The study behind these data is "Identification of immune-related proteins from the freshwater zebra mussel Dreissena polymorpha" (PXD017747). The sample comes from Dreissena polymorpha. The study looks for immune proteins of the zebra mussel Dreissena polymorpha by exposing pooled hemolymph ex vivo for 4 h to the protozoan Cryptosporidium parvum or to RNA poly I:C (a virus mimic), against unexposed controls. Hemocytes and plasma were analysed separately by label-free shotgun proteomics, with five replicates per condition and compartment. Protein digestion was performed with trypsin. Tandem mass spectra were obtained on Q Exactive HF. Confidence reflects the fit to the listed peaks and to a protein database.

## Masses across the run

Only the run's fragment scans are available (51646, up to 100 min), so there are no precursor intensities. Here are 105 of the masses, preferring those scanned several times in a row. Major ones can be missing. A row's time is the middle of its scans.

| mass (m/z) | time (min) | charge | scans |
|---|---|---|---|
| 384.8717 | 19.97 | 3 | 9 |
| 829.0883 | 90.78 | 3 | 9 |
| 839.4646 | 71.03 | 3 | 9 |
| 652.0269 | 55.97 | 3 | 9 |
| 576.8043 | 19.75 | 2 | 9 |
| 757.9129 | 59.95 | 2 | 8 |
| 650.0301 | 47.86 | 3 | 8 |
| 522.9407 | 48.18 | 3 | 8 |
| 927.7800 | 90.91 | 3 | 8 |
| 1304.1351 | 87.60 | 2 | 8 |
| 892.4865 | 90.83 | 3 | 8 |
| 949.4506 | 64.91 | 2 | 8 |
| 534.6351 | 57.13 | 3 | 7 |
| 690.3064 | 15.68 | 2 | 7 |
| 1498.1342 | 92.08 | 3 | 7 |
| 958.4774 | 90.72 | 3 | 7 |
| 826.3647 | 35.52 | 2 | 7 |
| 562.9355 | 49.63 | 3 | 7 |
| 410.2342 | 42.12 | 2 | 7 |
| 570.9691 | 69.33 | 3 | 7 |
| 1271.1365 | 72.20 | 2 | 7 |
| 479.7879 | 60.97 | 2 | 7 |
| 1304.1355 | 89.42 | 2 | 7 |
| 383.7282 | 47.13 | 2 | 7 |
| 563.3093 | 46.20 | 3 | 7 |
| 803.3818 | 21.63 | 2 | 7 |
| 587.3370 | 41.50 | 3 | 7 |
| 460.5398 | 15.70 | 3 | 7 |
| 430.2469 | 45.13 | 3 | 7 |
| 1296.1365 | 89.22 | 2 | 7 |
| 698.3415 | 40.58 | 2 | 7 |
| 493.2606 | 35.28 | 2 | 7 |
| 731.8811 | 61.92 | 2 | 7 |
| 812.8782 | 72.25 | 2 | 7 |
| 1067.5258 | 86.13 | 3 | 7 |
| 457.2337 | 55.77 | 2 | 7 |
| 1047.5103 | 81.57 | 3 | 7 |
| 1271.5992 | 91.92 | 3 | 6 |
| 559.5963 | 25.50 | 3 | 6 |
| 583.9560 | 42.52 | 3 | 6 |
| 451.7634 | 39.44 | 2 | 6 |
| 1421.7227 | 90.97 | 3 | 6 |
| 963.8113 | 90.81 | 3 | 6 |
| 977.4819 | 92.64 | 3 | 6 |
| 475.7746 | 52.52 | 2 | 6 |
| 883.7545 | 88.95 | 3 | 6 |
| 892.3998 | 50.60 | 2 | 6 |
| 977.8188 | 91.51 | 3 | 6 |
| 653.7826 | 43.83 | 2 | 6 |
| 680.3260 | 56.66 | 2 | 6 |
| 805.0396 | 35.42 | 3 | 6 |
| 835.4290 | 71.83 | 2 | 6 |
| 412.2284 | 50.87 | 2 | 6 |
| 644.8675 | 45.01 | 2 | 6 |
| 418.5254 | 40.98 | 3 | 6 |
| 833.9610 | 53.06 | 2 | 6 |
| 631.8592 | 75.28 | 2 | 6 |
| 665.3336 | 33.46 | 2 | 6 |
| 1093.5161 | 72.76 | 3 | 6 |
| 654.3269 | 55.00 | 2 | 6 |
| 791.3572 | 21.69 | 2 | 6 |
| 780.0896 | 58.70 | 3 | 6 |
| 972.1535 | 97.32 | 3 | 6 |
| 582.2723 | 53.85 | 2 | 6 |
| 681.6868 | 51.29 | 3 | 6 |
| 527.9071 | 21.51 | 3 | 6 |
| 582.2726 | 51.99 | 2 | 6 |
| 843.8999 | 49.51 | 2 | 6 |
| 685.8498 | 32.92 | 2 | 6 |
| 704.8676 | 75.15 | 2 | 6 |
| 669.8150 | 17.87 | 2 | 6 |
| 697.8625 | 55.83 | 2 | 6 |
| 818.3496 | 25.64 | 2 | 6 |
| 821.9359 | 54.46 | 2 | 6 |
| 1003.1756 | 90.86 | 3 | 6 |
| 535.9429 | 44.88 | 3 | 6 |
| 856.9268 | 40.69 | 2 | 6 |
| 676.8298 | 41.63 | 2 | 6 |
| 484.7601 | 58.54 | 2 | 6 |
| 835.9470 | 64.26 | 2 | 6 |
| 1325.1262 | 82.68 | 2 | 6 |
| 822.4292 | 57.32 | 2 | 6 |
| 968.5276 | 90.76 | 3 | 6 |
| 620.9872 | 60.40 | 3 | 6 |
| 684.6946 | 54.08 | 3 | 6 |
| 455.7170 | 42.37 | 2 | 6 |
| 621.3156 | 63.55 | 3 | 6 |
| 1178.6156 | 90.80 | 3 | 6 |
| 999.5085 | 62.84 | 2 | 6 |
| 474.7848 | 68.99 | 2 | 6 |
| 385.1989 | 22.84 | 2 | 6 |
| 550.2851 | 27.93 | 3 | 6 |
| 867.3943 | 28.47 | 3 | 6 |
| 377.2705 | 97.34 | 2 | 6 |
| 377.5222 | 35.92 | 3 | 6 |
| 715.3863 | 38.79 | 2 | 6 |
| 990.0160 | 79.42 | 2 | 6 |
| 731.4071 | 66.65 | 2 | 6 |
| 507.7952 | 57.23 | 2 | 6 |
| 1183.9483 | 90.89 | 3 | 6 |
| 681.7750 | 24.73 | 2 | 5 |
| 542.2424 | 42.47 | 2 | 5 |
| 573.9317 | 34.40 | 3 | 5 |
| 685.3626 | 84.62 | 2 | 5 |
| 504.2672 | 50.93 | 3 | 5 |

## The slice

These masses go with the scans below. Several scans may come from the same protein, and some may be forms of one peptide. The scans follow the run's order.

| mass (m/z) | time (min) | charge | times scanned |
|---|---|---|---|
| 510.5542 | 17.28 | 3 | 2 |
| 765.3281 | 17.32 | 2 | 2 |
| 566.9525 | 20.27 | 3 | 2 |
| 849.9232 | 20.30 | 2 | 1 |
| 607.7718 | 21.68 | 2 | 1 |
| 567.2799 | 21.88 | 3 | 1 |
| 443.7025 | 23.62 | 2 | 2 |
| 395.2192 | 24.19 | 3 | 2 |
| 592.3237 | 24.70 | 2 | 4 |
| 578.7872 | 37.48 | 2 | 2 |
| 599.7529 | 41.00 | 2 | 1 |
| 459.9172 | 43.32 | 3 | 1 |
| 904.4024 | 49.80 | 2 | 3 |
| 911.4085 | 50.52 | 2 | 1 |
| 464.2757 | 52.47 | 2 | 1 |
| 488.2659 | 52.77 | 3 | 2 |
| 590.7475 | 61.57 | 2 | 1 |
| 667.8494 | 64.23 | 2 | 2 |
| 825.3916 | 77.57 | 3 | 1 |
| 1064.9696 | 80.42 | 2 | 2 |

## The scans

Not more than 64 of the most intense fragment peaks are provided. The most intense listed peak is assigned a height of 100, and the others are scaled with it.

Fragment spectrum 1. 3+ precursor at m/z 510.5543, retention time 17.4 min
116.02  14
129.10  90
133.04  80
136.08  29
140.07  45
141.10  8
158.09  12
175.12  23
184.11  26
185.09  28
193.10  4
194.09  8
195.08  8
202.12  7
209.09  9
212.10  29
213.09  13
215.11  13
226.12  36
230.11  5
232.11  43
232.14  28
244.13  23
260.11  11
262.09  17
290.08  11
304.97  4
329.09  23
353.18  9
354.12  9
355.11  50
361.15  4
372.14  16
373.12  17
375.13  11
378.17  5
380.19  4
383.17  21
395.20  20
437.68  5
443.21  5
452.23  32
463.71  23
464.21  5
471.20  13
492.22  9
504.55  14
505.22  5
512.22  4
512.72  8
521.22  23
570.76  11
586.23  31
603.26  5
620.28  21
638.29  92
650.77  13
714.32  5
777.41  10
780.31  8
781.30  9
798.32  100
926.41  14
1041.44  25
Fragment assignments: 133.04 [immonium C(cam)], 136.08 [immonium Y], 158.09 [y1-NH3], 175.12 [y1], 202.12 [a2], 212.10 [b2-H2O], 213.09 [b2-NH3], 215.11 [y2-NH3], 230.11 [b2], 232.11 [int(C(cam)V-CO)], 232.14 [y2], 244.13 [int(DK)], 260.11 [int(C(cam)V)], 262.09 [int(TC(cam))], 290.08 [int(C(cam)E)], 361.15 [int(TC(cam)V)], 372.14 [b3-H2O], 373.12 [b3-NH3], 375.13 [int(C(cam)VD)], 378.17 [y3-NH3], 395.20 [y3], 437.68 [b7-H2O²⁺], 452.23 [y4], 463.71 [y8²⁺], 471.20 [b4-H2O], 492.22 [y5-NH3], 504.55 [precursor-H2O³⁺], 512.22 [y9-H2O²⁺], 521.22 [y9²⁺], 570.76 [y10²⁺], 586.23 [b5-H2O], 620.28 [y6-H2O], 638.29 [y6], 650.77 [y11²⁺], 714.32 [b6-H2O], 780.31 [y7-H2O], 781.30 [y7-NH3], 798.32 [y7], 926.41 [y8], 1041.44 [y9]
Likeliest peptide: QTC(cam)VDKC(cam)EGGYGR
Estimated probability: 99%
From: Apple domain-containing protein (DPMN_062230, A0A9D4C9F4)

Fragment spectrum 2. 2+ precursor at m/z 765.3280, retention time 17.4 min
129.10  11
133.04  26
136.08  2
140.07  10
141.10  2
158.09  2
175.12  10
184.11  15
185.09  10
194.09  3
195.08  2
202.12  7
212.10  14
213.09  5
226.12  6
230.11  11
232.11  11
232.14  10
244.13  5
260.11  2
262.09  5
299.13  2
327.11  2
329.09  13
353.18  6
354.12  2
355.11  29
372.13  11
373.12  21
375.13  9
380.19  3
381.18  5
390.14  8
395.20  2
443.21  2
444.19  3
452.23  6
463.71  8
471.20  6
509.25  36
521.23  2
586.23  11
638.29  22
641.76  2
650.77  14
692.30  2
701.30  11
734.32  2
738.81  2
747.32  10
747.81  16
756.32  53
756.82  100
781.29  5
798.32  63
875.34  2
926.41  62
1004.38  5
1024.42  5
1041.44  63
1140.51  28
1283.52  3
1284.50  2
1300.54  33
The same neutral mass as scan 1, at another charge and at about the same time. The peaks in common include scan 1's y4, y6, y7, y8, y8²⁺, y9, y9²⁺ and y11²⁺.
Fragment assignments: 133.04 [immonium C(cam)], 136.08 [immonium Y], 158.09 [y1-NH3], 175.12 [y1], 202.12 [a2], 212.10 [b2-H2O], 213.09 [b2-NH3], 230.11 [b2], 232.11 [int(C(cam)V-CO)], 232.14 [y2], 244.13 [int(DK)], 260.11 [int(C(cam)V)], 262.09 [int(TC(cam))], 372.13 [b3-H2O], 373.12 [b3-NH3], 375.13 [int(C(cam)VD)], 390.14 [b3], 395.20 [y3], 452.23 [y4], 463.71 [y8²⁺], 471.20 [b4-H2O], 509.25 [y5], 521.23 [y9²⁺], 586.23 [b5-H2O], 638.29 [y6], 641.76 [y11-H2O²⁺], 650.77 [y11²⁺], 701.30 [y12²⁺], 756.32 [precursor-H2O²⁺], 756.82 [precursor-NH3²⁺], 781.29 [y7-NH3], 798.32 [y7], 875.34 [b7-NH3], 926.41 [y8], 1004.38 [b8-NH3], 1024.42 [y9-NH3], 1041.44 [y9], 1140.51 [y10], 1283.52 [y11-NH3], 1300.54 [y11]
Likeliest peptide: QTC(cam)VDKC(cam)EGGYGR
Estimated probability: 99%
From: Apple domain-containing protein (DPMN_062230, A0A9D4C9F4)

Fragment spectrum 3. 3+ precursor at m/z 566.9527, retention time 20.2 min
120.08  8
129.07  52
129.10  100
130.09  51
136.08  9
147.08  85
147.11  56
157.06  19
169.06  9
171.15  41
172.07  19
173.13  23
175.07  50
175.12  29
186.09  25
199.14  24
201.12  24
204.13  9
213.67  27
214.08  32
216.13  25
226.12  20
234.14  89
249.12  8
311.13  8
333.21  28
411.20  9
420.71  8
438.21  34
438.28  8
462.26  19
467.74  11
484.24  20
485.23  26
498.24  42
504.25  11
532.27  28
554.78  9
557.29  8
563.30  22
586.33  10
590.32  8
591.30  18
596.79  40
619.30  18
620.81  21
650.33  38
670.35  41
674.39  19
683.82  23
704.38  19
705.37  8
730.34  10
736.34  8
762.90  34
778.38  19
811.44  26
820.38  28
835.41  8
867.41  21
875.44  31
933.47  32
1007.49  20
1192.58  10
Fragment assignments: 129.10 [y1-H2O], 130.09 [y1-NH3], 147.08 [a2], 147.11 [y1], 157.06 [b2-H2O], 175.07 [b2], 186.09 [int(GQ)], 214.08 [b3-H2O], 216.13 [y2-H2O], 234.14 [y2], 333.21 [y3], 462.26 [y4], 498.24 [b9²⁺], 554.78 [b10²⁺], 563.30 [y9²⁺], 591.30 [y5], 619.30 [b11²⁺], 620.81 [y10²⁺], 670.35 [y11²⁺], 683.82 [b12²⁺], 704.38 [y6], 730.34 [b7], 762.90 [y13²⁺], 867.41 [b8]
Likeliest peptide: SSGQVDRHQIEEVSK
Estimated probability: 99%
From: Fibrinogen C-terminal domain-containing protein (DPMN_145830, A0A9D4IXW7)

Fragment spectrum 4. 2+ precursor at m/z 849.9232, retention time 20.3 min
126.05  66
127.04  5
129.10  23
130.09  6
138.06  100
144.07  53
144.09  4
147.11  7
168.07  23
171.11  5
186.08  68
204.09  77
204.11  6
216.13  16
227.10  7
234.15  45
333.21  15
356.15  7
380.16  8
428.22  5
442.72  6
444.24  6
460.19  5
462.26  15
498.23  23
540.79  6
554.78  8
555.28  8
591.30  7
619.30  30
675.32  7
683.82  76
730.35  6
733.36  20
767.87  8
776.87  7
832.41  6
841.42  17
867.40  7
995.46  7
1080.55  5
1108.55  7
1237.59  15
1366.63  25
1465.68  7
Same neutral mass as scan 3, in a different charge state and at about the same time. Recurring here: scan 3's b10²⁺, b11²⁺, b12²⁺, y1, y2, y3, y4 and y5.
Fragment assignments: 129.10 [y1-H2O], 130.09 [y1-NH3], 147.11 [y1], 216.13 [y2-H2O], 234.15 [y2], 333.21 [y3], 444.24 [y4-H2O], 462.26 [y4], 498.23 [b9²⁺], 554.78 [b10²⁺], 555.28 [b10²⁺ iso1], 591.30 [y5], 619.30 [b11²⁺], 675.32 [b12-NH3²⁺], 683.82 [b12²⁺], 730.35 [b7], 733.36 [b13²⁺], 767.87 [b14-H2O²⁺], 776.87 [b14²⁺], 841.42 [precursor-NH3²⁺], 867.40 [b8], 995.46 [b9], 1080.55 [a10], 1108.55 [b10], 1237.59 [b11], 1366.63 [b12], 1465.68 [b13]
Likeliest peptide: SSGQVDRHQIEEVSK
Estimated probability: 99%
From: Fibrinogen C-terminal domain-containing protein (DPMN_145830, A0A9D4IXW7)

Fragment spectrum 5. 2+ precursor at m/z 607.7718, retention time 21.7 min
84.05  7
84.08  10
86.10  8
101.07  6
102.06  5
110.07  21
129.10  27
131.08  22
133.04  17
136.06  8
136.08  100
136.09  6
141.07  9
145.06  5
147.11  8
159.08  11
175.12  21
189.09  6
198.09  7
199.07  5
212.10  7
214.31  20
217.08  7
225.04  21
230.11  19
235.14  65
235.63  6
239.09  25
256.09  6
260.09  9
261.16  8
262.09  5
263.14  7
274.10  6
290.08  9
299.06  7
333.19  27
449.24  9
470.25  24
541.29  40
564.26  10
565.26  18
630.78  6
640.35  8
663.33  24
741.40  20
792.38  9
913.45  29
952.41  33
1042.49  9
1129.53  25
Fragment assignments: 84.05 [immonium E-H2O], 84.08 [immonium K-NH3], 102.06 [immonium E], 129.10 [y1-H2O], 133.04 [immonium C(cam)], 136.08 [immonium Y], 147.11 [y1], 235.14 [a2], 261.16 [y2], 263.14 [b2], 449.24 [y4], 564.26 [y5], 663.33 [y6], 792.38 [y7], 952.41 [y8]
Likeliest peptide: VYC(cam)EVDSTNK
Estimated probability: 99%
From: Fibrinogen C-terminal domain-containing protein (DPMN_145830, A0A9D4IXW7)

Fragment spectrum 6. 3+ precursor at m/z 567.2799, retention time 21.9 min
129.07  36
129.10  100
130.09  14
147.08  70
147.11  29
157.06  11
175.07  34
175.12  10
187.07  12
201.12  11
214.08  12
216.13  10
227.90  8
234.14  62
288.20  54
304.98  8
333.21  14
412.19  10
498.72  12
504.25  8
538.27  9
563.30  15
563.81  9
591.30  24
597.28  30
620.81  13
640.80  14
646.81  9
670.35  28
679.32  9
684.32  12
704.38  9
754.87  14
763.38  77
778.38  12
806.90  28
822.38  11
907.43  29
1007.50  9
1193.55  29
Relative to scan 3, the neutral mass is about 0.98 Da heavier. The peaks in common include that scan's y1, y2, y3, y5, y6, y9²⁺, y10²⁺ and y11²⁺. Shifted by that mass, divided by the ion's charge: scan 3's b9²⁺ to 498.72, b12²⁺ to 684.32, y13²⁺ to 763.38.
Fragment assignments: 129.10 [y1-H2O], 130.09 [y1-NH3], 147.08 [a2], 147.11 [y1], 157.06 [b2-H2O], 175.07 [b2], 187.07 [int(GQ(deam))], 214.08 [b3-H2O], 216.13 [y2-H2O], 234.14 [y2], 333.21 [y3], 498.72 [b9²⁺], 538.27 [y14³⁺], 563.30 [y9²⁺], 591.30 [y5], 620.81 [y10²⁺], 670.35 [y11²⁺], 684.32 [b12²⁺], 704.38 [y6], 754.87 [y13-NH3²⁺], 763.38 [y13²⁺], 806.90 [y14²⁺]
Likeliest peptide: SSGQ(deam)VDRHQIEEVSK
Estimated probability: 98%
From: Fibrinogen C-terminal domain-containing protein (DPMN_145830, A0A9D4IXW7)

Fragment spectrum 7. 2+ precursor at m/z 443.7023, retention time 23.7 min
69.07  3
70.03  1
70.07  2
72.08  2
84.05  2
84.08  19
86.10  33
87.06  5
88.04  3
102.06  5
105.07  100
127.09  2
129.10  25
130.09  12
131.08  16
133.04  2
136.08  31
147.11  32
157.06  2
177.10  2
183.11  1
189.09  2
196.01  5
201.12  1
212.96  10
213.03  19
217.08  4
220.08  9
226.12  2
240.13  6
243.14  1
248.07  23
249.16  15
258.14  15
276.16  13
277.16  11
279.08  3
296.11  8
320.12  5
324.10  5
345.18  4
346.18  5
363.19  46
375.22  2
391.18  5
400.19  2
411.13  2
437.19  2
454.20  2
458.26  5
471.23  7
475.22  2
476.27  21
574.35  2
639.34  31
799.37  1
Fragment assignments: 84.05 [immonium E-H2O], 84.08 [immonium K-NH3], 86.10 [immonium L/I], 102.06 [immonium E], 129.10 [y1-H2O], 130.09 [y1-NH3], 133.04 [immonium C(cam)], 136.08 [immonium Y], 147.11 [y1], 183.11 [int(LS-H2O)], 189.09 [int(SE-CO)], 201.12 [int(LS)], 217.08 [int(SE)], 220.08 [a2], 248.07 [b2], 249.16 [int(YL-CO)], 258.14 [y2-H2O], 276.16 [y2], 277.16 [int(YL)], 296.11 [int(C(cam)Y-CO)], 324.10 [int(C(cam)Y)], 345.18 [y3-H2O], 363.19 [y3], 391.18 [y6-H2O²⁺], 400.19 [y6²⁺], 411.13 [b3], 437.19 [int(C(cam)YL)], 458.26 [y4-H2O], 476.27 [y4], 639.34 [y5], 799.37 [y6]
Likeliest peptide: SC(cam)YLSEK
Estimated probability: 99%
From: Apple domain-containing protein (DPMN_062230, A0A9D4C9F4)

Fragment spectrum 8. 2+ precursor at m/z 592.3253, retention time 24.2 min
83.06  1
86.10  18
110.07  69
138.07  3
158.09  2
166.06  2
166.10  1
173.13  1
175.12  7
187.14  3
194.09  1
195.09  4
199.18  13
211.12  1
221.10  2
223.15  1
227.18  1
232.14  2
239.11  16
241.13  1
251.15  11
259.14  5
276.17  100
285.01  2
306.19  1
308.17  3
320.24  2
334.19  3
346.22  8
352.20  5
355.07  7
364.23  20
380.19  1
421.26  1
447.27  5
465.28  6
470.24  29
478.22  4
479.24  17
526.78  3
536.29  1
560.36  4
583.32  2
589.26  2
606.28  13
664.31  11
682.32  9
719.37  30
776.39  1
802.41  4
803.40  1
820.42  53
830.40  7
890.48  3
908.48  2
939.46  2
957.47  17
Fragment assignments: 86.10 [immonium L/I], 110.07 [immonium H], 158.09 [y1-NH3], 175.12 [y1], 199.18 [a2], 211.12 [int(HT-CO)], 221.10 [int(HT-H2O)], 223.15 [int(LH-CO)], 227.18 [b2], 239.11 [int(HT)], 251.15 [int(LH)], 259.14 [y2-NH3], 276.17 [y2], 334.19 [int(LHT-H2O)], 346.22 [b3-H2O], 352.20 [int(LHT)], 364.23 [b3], 447.27 [b4-H2O], 465.28 [b4], 470.24 [y8-H2O²⁺], 478.22 [y4], 479.24 [y8²⁺], 526.78 [y9-H2O²⁺], 560.36 [b5-H2O], 583.32 [precursor-H2O²⁺], 589.26 [y5-NH3], 606.28 [y5], 719.37 [y6], 802.41 [y7-H2O], 803.40 [y7-NH3], 820.42 [y7], 890.48 [b8-H2O], 908.48 [b8], 939.46 [y8-H2O], 957.47 [y8]
Likeliest peptide: LLHTIQSDTR
Estimated probability: 99%
From: Fibrinogen C-terminal domain-containing protein (DPMN_145830, A0A9D4IXW7)

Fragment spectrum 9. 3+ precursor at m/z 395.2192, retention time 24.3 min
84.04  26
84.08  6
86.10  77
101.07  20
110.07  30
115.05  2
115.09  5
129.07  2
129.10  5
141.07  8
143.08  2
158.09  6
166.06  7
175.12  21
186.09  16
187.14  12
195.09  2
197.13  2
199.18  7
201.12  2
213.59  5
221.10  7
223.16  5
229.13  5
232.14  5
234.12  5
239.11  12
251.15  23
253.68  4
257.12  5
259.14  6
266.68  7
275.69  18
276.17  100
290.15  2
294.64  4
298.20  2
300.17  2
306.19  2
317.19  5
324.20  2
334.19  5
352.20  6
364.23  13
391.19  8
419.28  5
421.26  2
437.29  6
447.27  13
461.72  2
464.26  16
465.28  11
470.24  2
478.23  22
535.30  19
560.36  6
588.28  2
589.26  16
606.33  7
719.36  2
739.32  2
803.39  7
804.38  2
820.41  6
Same neutral mass as scan 8, in a different charge state and at about the same time. Shared peaks include that scan's b3, b4, y1, y2, y4, y6 and y7.
Fragment assignments: 84.04 [immonium Q-NH3], 86.10 [immonium L/I], 101.07 [immonium Q], 110.07 [immonium H], 158.09 [y1-NH3], 175.12 [y1], 199.18 [a2], 221.10 [int(HT-H2O)], 223.16 [int(LH-CO)], 239.11 [int(HT)], 251.15 [int(LH)], 259.14 [y2-NH3], 276.17 [y2], 294.64 [y5-H2O²⁺], 334.19 [int(LHT-H2O)], 352.20 [int(LHT)], 364.23 [b3], 391.19 [y3], 437.29 [a4], 447.27 [b4-H2O], 465.28 [b4], 470.24 [y8-H2O²⁺], 478.23 [y4], 560.36 [b5-H2O], 588.28 [y5-H2O], 589.26 [y5-NH3], 719.36 [y6], 803.39 [y7-NH3], 820.41 [y7]
Likeliest peptide: LLHTIQSDTR
Estimated probability: 90%
Alternatives: LHLTIQSDTR - 5%
The order of two neighbouring residues is in doubt.
From: Fibrinogen C-terminal domain-containing protein (DPMN_145830, A0A9D4IXW7)
Likely co-fragmented peptide: GGAAAFAAR [z=2] - 115.05 [b2], 186.09 [b3], 257.12 [b4], 317.19 [y3], 464.26 [y4], 535.30 [y5]

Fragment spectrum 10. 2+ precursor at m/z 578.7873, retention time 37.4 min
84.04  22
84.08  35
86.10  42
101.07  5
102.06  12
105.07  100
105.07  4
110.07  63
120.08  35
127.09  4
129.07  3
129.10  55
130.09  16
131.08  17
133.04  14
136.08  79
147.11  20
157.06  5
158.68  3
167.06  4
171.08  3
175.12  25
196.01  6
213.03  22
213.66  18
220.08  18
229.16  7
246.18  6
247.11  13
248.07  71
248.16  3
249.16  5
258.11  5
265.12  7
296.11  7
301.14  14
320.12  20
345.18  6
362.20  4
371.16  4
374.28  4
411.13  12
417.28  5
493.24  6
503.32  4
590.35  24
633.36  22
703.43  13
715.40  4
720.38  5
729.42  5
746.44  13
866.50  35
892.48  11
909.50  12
Against scan 7, this peptide measures about 270.17 Da heavier. The peaks in common include that scan's b2, b3 and y1. Moved by the same mass: that scan's y3 to 633.36 (y5 here), y4 to 746.44 (y6 here), y5 to 909.50 (y7 here).
Fragment assignments: 84.04 [immonium E-H2O], 84.08 [immonium K-NH3], 86.10 [immonium L/I], 102.06 [immonium E], 129.10 [y1-H2O], 130.09 [y1-NH3], 133.04 [immonium C(cam)], 136.08 [immonium Y], 147.11 [y1], 220.08 [a2], 229.16 [y2-NH3], 246.18 [y2], 248.07 [b2], 411.13 [b3], 417.28 [y3], 633.36 [y5], 729.42 [y6-NH3], 746.44 [y6], 892.48 [y7-NH3], 909.50 [y7]
Likeliest peptide: SC(cam)YLSEK(carb)VK
Estimated probability: 85%
From: Apple domain-containing protein (DPMN_062230, A0A9D4C9F4)

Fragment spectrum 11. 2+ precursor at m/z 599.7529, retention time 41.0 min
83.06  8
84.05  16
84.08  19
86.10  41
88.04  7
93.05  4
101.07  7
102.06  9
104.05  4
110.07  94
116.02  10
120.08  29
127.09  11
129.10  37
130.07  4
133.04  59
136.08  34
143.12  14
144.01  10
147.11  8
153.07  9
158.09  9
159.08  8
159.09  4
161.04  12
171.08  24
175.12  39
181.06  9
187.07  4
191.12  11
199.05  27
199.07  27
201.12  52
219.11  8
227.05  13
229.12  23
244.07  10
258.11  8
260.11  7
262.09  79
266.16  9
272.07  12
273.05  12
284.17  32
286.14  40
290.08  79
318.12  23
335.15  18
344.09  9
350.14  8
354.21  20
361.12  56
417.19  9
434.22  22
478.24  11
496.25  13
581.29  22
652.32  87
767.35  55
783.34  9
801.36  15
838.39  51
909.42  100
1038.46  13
Fragment assignments: 84.05 [immonium E-H2O], 102.06 [immonium E], 120.08 [immonium F], 133.04 [a1], 158.09 [y1-NH3], 159.08 [int(AN(deam)-CO)], 175.12 [y1], 187.07 [int(AN(deam))], 191.12 [int(AF-CO)], 219.11 [int(AF)], 258.11 [int(AAN(deam))], 260.11 [int(VC(cam))], 262.09 [a2], 272.07 [b2-H2O], 290.08 [b2], 318.12 [y2-NH3], 335.15 [y2], 361.12 [b3], 417.19 [y3-NH3], 434.22 [y3], 581.29 [y4], 652.32 [y5], 767.35 [y6], 838.39 [y7], 909.42 [y8], 1038.46 [y9]
Likeliest peptide: C(cam)EAAN(deam)AFVC(cam)R
Estimated probability: 99%
From: Apple domain-containing protein (DPMN_062230, A0A9D4C9F4)

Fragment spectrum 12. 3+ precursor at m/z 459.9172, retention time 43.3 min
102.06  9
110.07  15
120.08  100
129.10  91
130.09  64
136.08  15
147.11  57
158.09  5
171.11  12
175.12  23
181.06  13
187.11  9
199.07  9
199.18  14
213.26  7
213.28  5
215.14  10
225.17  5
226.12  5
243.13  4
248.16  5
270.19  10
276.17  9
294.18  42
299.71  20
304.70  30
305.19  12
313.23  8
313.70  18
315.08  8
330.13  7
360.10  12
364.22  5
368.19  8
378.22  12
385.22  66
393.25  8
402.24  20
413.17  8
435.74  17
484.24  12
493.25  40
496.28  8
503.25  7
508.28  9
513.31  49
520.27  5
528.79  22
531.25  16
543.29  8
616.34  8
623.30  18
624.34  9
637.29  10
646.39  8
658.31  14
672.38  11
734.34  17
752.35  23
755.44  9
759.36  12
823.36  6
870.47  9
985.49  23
Fragment assignments: 102.06 [immonium E], 120.08 [immonium F], 129.10 [y1-H2O], 130.09 [y1-NH3], 147.11 [y1], 215.14 [int(LE-CO)], 243.13 [int(LE)], 248.16 [b4-H2O²⁺], 270.19 [b2], 276.17 [y2-H2O], 294.18 [y2], 304.70 [b5-H2O²⁺], 305.19 [b5-NH3²⁺], 313.70 [b5²⁺], 330.13 [int(DDV)], 360.10 [int(EDD)], 368.19 [b3-NH3], 378.22 [b6²⁺], 385.22 [b3], 393.25 [y3], 435.74 [b7²⁺], 484.24 [b8-H2O²⁺], 493.25 [b8²⁺], 496.28 [b4-NH3], 508.28 [y4], 513.31 [b4], 623.30 [y5], 734.34 [y6-H2O], 752.35 [y6], 755.44 [b6], 870.47 [b7], 985.49 [b8]
Likeliest peptide: RLDKLEDDVFK
Estimated probability: 99%
From: Fibrinogen C-terminal domain-containing protein (DPMN_145830, A0A9D4IXW7)

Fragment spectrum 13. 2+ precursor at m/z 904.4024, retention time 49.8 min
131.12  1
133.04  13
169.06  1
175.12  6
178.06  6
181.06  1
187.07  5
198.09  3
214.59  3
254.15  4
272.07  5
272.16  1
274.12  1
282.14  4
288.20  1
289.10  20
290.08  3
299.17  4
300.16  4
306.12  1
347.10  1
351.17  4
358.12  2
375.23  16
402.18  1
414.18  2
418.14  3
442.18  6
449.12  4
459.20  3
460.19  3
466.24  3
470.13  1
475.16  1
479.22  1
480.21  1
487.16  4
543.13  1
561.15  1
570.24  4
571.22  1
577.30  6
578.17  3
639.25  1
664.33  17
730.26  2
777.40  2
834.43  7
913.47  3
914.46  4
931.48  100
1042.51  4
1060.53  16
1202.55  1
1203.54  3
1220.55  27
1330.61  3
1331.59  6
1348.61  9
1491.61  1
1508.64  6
Fragment assignments: 133.04 [immonium C(cam)], 169.06 [b2-H2O], 175.12 [y1], 187.07 [b2], 272.07 [int(C(cam)E-H2O)], 272.16 [a3], 274.12 [int(IC(cam))], 282.14 [b3-H2O], 288.20 [y2], 289.10 [int(C(cam)Q)], 290.08 [int(C(cam)E)], 300.16 [b3], 375.23 [y3], 418.14 [int(QC(cam)E)], 442.18 [b4-H2O], 449.12 [int(C(cam)QC(cam))], 459.20 [int(GIC(cam)Q)], 460.19 [b4], 466.24 [y9²⁺], 570.24 [b5-H2O], 571.22 [b5-NH3], 577.30 [y5], 578.17 [int(C(cam)QC(cam)E)], 664.33 [y6], 730.26 [b6-H2O], 834.43 [y8], 913.47 [y9-H2O], 914.46 [y9-NH3], 931.48 [y9], 1042.51 [y10-H2O], 1060.53 [y10], 1202.55 [y11-H2O], 1203.54 [y11-NH3], 1220.55 [y11], 1330.61 [y12-H2O], 1331.59 [y12-NH3], 1348.61 [y12], 1491.61 [y13-NH3], 1508.64 [y13]
Likeliest peptide: EGIC(cam)QC(cam)EPGLSSDSLR
Estimated probability: 99%
From: Apple domain-containing protein (DPMN_062230, A0A9D4C9F4)

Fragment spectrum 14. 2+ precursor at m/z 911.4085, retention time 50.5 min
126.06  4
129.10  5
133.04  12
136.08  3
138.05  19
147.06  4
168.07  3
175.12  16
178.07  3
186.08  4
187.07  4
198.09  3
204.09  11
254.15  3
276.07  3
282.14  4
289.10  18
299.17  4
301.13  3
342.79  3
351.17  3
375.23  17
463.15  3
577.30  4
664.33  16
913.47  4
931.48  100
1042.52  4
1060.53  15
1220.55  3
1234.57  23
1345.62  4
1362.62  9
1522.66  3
Against scan 13, the neutral mass is about 14.01 Da heavier. The peaks in common include that scan's b2, y1, y3, y5, y6, y9 and y10. Shifted by that mass: scan 13's y11 to 1234.57, y12 to 1362.62, y13 to 1522.66.
Fragment assignments: 133.04 [immonium C(cam)], 175.12 [y1], 187.07 [b2], 282.14 [b3-H2O], 289.10 [int(C(cam)Q)], 375.23 [y3], 577.30 [y5], 664.33 [y6], 913.47 [y9-H2O], 931.48 [y9], 1042.52 [y10-H2O], 1060.53 [y10], 1234.57 [y11], 1345.62 [y12-NH3], 1362.62 [y12], 1522.66 [y13]
Likeliest peptide: EGIC(cam)QC(pam)EPGLSSDSLR
Estimated probability: 90%
From: Apple domain-containing protein (DPMN_062230, A0A9D4C9F4)

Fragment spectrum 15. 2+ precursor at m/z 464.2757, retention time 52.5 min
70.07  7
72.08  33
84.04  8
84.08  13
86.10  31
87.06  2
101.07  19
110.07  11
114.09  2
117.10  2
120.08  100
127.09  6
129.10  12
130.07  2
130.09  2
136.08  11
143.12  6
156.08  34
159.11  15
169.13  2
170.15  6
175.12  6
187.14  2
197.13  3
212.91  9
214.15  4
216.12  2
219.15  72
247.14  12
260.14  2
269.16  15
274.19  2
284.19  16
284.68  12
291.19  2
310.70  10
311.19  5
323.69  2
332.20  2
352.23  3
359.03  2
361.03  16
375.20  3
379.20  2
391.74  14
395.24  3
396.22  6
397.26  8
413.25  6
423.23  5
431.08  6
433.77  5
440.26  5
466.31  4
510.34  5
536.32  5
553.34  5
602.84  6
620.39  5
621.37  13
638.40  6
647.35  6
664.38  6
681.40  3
Fragment assignments: 72.08 [immonium V], 84.04 [immonium Q-NH3], 86.10 [immonium L/I], 101.07 [immonium Q], 110.07 [immonium H], 120.08 [immonium F], 156.08 [y1], 219.15 [a2], 247.14 [b2], 269.16 [y2], 375.20 [b3], 413.25 [int(QIK(carb))], 423.23 [y3-NH3], 440.26 [y3], 536.32 [y4-NH3], 553.34 [y4], 664.38 [y5-NH3], 681.40 [y5]
Likeliest peptide: FVQIK(carb)IH
Estimated probability: 90%
From: Fibrinogen C-terminal domain-containing protein (DPMN_145830, A0A9D4IXW7)

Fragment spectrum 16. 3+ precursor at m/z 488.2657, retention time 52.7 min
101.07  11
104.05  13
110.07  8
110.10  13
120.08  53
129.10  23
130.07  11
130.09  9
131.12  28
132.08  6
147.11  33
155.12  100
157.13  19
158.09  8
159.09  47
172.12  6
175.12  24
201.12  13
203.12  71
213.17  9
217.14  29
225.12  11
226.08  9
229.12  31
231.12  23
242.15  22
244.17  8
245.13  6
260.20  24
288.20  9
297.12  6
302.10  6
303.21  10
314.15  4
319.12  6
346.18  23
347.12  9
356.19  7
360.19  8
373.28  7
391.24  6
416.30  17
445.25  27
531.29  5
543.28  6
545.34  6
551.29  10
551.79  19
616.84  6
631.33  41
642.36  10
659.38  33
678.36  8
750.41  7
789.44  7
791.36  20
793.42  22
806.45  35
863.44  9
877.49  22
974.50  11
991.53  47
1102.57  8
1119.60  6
Fragment assignments: 101.07 [immonium Q], 104.05 [immonium M], 120.08 [immonium F], 129.10 [y1-H2O], 130.09 [y1-NH3], 147.11 [y1], 203.12 [a2], 231.12 [b2], 303.21 [y2], 314.15 [int(QNA)], 356.19 [int(LQN)], 416.30 [y3], 545.34 [y4], 551.29 [y9-H2O²⁺], 551.79 [y9-NH3²⁺], 616.84 [y10²⁺], 642.36 [y5-NH3], 659.38 [y5], 806.45 [y6], 877.49 [y7], 974.50 [y8-NH3], 991.53 [y8], 1102.57 [y9-NH3]
Likeliest peptide: VMLQNAFNEIRK
Estimated probability: 99%
From: Fibrinogen C-terminal domain-containing protein (DPMN_145830, A0A9D4IXW7)

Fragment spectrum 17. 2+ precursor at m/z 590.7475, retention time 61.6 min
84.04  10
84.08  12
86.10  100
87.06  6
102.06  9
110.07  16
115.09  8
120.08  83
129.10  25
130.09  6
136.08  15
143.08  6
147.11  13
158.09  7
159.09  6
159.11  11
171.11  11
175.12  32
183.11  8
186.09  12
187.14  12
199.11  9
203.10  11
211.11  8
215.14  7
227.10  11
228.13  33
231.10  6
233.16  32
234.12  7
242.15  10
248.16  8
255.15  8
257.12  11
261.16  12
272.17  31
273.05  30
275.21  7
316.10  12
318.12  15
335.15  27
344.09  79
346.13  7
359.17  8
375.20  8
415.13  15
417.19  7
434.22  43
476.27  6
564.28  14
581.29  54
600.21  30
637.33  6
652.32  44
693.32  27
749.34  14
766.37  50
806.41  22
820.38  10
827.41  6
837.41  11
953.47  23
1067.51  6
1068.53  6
Against scan 11, the neutral mass is about 18.01 Da lighter. Recurring here: scan 11's y1, y2, y3, y4 and y5.
Fragment assignments: 84.04 [immonium E-H2O], 87.06 [immonium N], 102.06 [immonium E], 115.09 [int(AA-CO)], 120.08 [immonium F], 143.08 [int(AA)], 158.09 [y1-NH3], 175.12 [y1], 186.09 [int(AN)], 257.12 [int(AAN)], 273.05 [b2], 316.10 [a3], 318.12 [y2-NH3], 335.15 [y2], 344.09 [b3], 415.13 [b4], 417.19 [y3-NH3], 434.22 [y3], 581.29 [y4], 600.21 [b6], 652.32 [y5], 749.34 [y6-NH3], 766.37 [y6], 820.38 [y7-NH3], 837.41 [y7]
Likeliest peptide: C(pyrocam)EAANAFVC(cam)R
Estimated probability: 75%
From: Apple domain-containing protein (DPMN_062230, A0A9D4C9F4), if the peptide is right

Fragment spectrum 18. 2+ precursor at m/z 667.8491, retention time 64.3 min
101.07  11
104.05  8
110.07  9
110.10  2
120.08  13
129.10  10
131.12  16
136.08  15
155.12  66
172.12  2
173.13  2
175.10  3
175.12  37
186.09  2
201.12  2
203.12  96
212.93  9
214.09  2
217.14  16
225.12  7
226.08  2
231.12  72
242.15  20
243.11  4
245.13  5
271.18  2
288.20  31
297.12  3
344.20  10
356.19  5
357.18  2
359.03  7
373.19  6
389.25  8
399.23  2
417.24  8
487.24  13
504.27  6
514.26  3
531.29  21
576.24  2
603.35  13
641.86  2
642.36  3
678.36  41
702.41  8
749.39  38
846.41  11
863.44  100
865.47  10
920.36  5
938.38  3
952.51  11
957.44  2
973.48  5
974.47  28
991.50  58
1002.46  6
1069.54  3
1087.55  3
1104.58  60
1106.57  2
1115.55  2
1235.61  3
Against scan 16, this peptide measures about 128.09 Da lighter. The peaks in common include scan 16's b2. Moved by the same mass: scan 16's y2 to 175.12 (y1 here), y3 to 288.20 (y2 here), y4 to 417.24 (y3 here), y5 to 531.29 (y4 here), y6 to 678.36 (y5 here).
Fragment assignments: 101.07 [immonium Q], 104.05 [immonium M], 120.08 [immonium F], 175.12 [y1], 186.09 [int(NA)], 203.12 [a2], 217.14 [int(ML-CO)], 231.12 [b2], 242.15 [int(LQ)], 243.11 [int(QN)], 245.13 [int(ML)], 271.18 [y2-NH3], 288.20 [y2], 344.20 [b3], 356.19 [int(LQN)], 373.19 [int(MLQ)], 399.23 [y3-H2O], 417.24 [y3], 487.24 [y8-H2O²⁺], 514.26 [y4-NH3], 531.29 [y4], 678.36 [y5], 749.39 [y6], 846.41 [y7-NH3], 863.44 [y7], 973.48 [y8-H2O], 974.47 [y8-NH3], 991.50 [y8], 1087.55 [y9-NH3], 1104.58 [y9]
Likeliest peptide: VMLQNAFNEIR
Estimated probability: 99%
From: Fibrinogen C-terminal domain-containing protein (DPMN_145830, A0A9D4IXW7)

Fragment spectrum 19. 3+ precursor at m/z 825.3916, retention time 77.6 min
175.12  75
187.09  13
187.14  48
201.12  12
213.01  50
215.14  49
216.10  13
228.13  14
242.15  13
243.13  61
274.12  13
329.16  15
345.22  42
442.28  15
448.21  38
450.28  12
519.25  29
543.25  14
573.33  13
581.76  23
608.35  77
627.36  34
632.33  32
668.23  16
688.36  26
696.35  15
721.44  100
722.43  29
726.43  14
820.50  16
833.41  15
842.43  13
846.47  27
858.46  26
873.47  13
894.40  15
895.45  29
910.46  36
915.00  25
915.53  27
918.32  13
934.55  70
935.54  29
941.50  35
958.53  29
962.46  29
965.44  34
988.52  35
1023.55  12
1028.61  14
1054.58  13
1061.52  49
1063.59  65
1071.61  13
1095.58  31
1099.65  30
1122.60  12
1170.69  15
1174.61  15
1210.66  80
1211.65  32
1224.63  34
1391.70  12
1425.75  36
Fragment assignments: 175.12 [y1], 450.28 [y3], 608.35 [y5], 721.44 [y6], 820.50 [y7], 918.32 [b9-H2O], 934.55 [y8], 1063.59 [y9], 1210.66 [y10], 1425.75 [y12]
Likeliest peptide: QGSC(cam)NC(cam)GATLSQFENVISAFKR
Estimated probability: 90%
From: Fibrinogen C-terminal domain-containing protein (DPMN_145830, A0A9D4IXW7)

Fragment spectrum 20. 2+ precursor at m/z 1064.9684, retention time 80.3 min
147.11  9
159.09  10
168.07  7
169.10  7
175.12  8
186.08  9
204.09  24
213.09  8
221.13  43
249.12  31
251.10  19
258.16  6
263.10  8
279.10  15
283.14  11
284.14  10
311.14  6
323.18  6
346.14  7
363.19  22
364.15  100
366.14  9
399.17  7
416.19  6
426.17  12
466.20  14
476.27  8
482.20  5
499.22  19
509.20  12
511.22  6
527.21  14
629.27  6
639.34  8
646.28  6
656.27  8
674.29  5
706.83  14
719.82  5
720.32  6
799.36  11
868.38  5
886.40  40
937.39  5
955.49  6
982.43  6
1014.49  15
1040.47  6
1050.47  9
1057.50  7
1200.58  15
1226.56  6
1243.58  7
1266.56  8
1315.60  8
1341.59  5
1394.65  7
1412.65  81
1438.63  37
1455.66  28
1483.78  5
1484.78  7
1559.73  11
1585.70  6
Against scan 7, the neutral mass is about 1242.53 Da heavier. Recurring here: scan 7's y1, y3, y4, y5 and y6.
Fragment assignments: 147.11 [y1], 159.09 [immonium W], 213.09 [int(PD)], 221.13 [a2], 249.12 [b2], 251.10 [int(DY-CO)], 263.10 [int(FD)], 279.10 [int(DY)], 283.14 [int(YF-CO)], 311.14 [int(YF)], 346.14 [b3-H2O], 363.19 [y3], 364.15 [b3], 399.17 [int(PDW)], 426.17 [int(FDY)], 476.27 [y4], 499.22 [a4], 509.20 [b4-H2O], 527.21 [b4], 639.34 [y5], 646.28 [a5], 656.27 [b5-H2O], 674.29 [b5], 719.82 [y11-NH3²⁺], 720.32 [y11-NH3²⁺ iso1], 799.36 [y6], 868.38 [y7-H2O], 886.40 [y7], 1040.47 [y8-NH3], 1057.50 [y8], 1226.56 [y9-NH3], 1243.58 [y9], 1341.59 [y10-NH3], 1438.63 [y11-NH3], 1455.66 [y11], 1585.70 [y12-NH3]
Likeliest peptide: TFDYFPDWK(carb)SC(cam)YLSEK
Estimated probability: 80%
From: Apple domain-containing protein (DPMN_062230, A0A9D4C9F4), if the peptide is right

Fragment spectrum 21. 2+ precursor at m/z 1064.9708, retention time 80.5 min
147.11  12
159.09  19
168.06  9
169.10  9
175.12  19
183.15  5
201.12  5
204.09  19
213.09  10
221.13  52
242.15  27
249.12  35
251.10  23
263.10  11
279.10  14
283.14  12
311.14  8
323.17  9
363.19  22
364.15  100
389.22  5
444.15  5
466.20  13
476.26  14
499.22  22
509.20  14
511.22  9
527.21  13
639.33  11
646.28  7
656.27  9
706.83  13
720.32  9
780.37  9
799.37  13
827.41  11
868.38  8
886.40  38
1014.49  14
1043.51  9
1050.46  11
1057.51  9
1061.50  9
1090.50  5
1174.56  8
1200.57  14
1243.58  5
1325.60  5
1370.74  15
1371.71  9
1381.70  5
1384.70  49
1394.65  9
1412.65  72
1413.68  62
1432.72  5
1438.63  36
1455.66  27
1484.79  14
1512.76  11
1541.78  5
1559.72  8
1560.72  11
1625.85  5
Fragment assignments: none
Likeliest peptide: no peptide assigned

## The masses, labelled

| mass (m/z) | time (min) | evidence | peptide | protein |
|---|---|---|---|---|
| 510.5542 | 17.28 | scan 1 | QTC(cam)VDKC(cam)EGGYGR | Apple domain-containing protein (A0A9D4C9F4) |
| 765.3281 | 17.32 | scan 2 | QTC(cam)VDKC(cam)EGGYGR | Apple domain-containing protein (A0A9D4C9F4) |
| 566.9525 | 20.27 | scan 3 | SSGQVDRHQIEEVSK | Fibrinogen C-terminal domain-containing protein (A0A9D4IXW7) |
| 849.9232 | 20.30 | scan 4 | SSGQVDRHQIEEVSK | Fibrinogen C-terminal domain-containing protein (A0A9D4IXW7) |
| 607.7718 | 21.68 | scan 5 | VYC(cam)EVDSTNK | Fibrinogen C-terminal domain-containing protein (A0A9D4IXW7) |
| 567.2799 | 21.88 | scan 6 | SSGQ(deam)VDRHQIEEVSK | Fibrinogen C-terminal domain-containing protein (A0A9D4IXW7) |
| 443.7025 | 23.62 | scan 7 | SC(cam)YLSEK | Apple domain-containing protein (A0A9D4C9F4) |
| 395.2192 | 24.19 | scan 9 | LLHTIQSDTR | Fibrinogen C-terminal domain-containing protein (A0A9D4IXW7) |
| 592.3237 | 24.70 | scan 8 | LLHTIQSDTR | Fibrinogen C-terminal domain-containing protein (A0A9D4IXW7) |
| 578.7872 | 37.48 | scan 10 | SC(cam)YLSEK(carb)VK | Apple domain-containing protein (A0A9D4C9F4) |
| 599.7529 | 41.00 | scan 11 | C(cam)EAAN(deam)AFVC(cam)R | Apple domain-containing protein (A0A9D4C9F4) |
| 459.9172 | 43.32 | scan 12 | RLDKLEDDVFK | Fibrinogen C-terminal domain-containing protein (A0A9D4IXW7) |
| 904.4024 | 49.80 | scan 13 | EGIC(cam)QC(cam)EPGLSSDSLR | Apple domain-containing protein (A0A9D4C9F4) |
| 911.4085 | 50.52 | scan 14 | EGIC(cam)QC(pam)EPGLSSDSLR | Apple domain-containing protein (A0A9D4C9F4) |
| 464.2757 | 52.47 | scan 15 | FVQIK(carb)IH | Fibrinogen C-terminal domain-containing protein (A0A9D4IXW7) |
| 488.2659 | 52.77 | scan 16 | VMLQNAFNEIRK | Fibrinogen C-terminal domain-containing protein (A0A9D4IXW7) |
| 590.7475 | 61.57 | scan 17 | C(pyrocam)EAANAFVC(cam)R (uncertain) | Apple domain-containing protein (A0A9D4C9F4), if the peptide is right |
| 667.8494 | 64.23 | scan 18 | VMLQNAFNEIR | Fibrinogen C-terminal domain-containing protein (A0A9D4IXW7) |
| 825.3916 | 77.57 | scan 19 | QGSC(cam)NC(cam)GATLSQFENVISAFKR | Fibrinogen C-terminal domain-containing protein (A0A9D4IXW7) |
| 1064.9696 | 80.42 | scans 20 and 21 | TFDYFPDWK(carb)SC(cam)YLSEK (uncertain) | Apple domain-containing protein (A0A9D4C9F4), if the peptide is right |

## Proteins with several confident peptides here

- Scans 1, 2, 7, 10, 11, 13 and 14: 5 peptides of Apple domain-containing protein (DPMN_062230, A0A9D4C9F4). These scans cover residues 200-228, 258-267 and 277-285 of its 329 residues. Scans 17 and 20 may belong here too.
- Scans 3, 4, 5, 6, 8, 9, 12, 15, 16, 18 and 19: 8 peptides of Fibrinogen C-terminal domain-containing protein (DPMN_145830, A0A9D4IXW7). These scans cover residues 4-14, 59-73, 76-97, 164-175, 212-221, 299-308 and 479-485 of its 485 residues.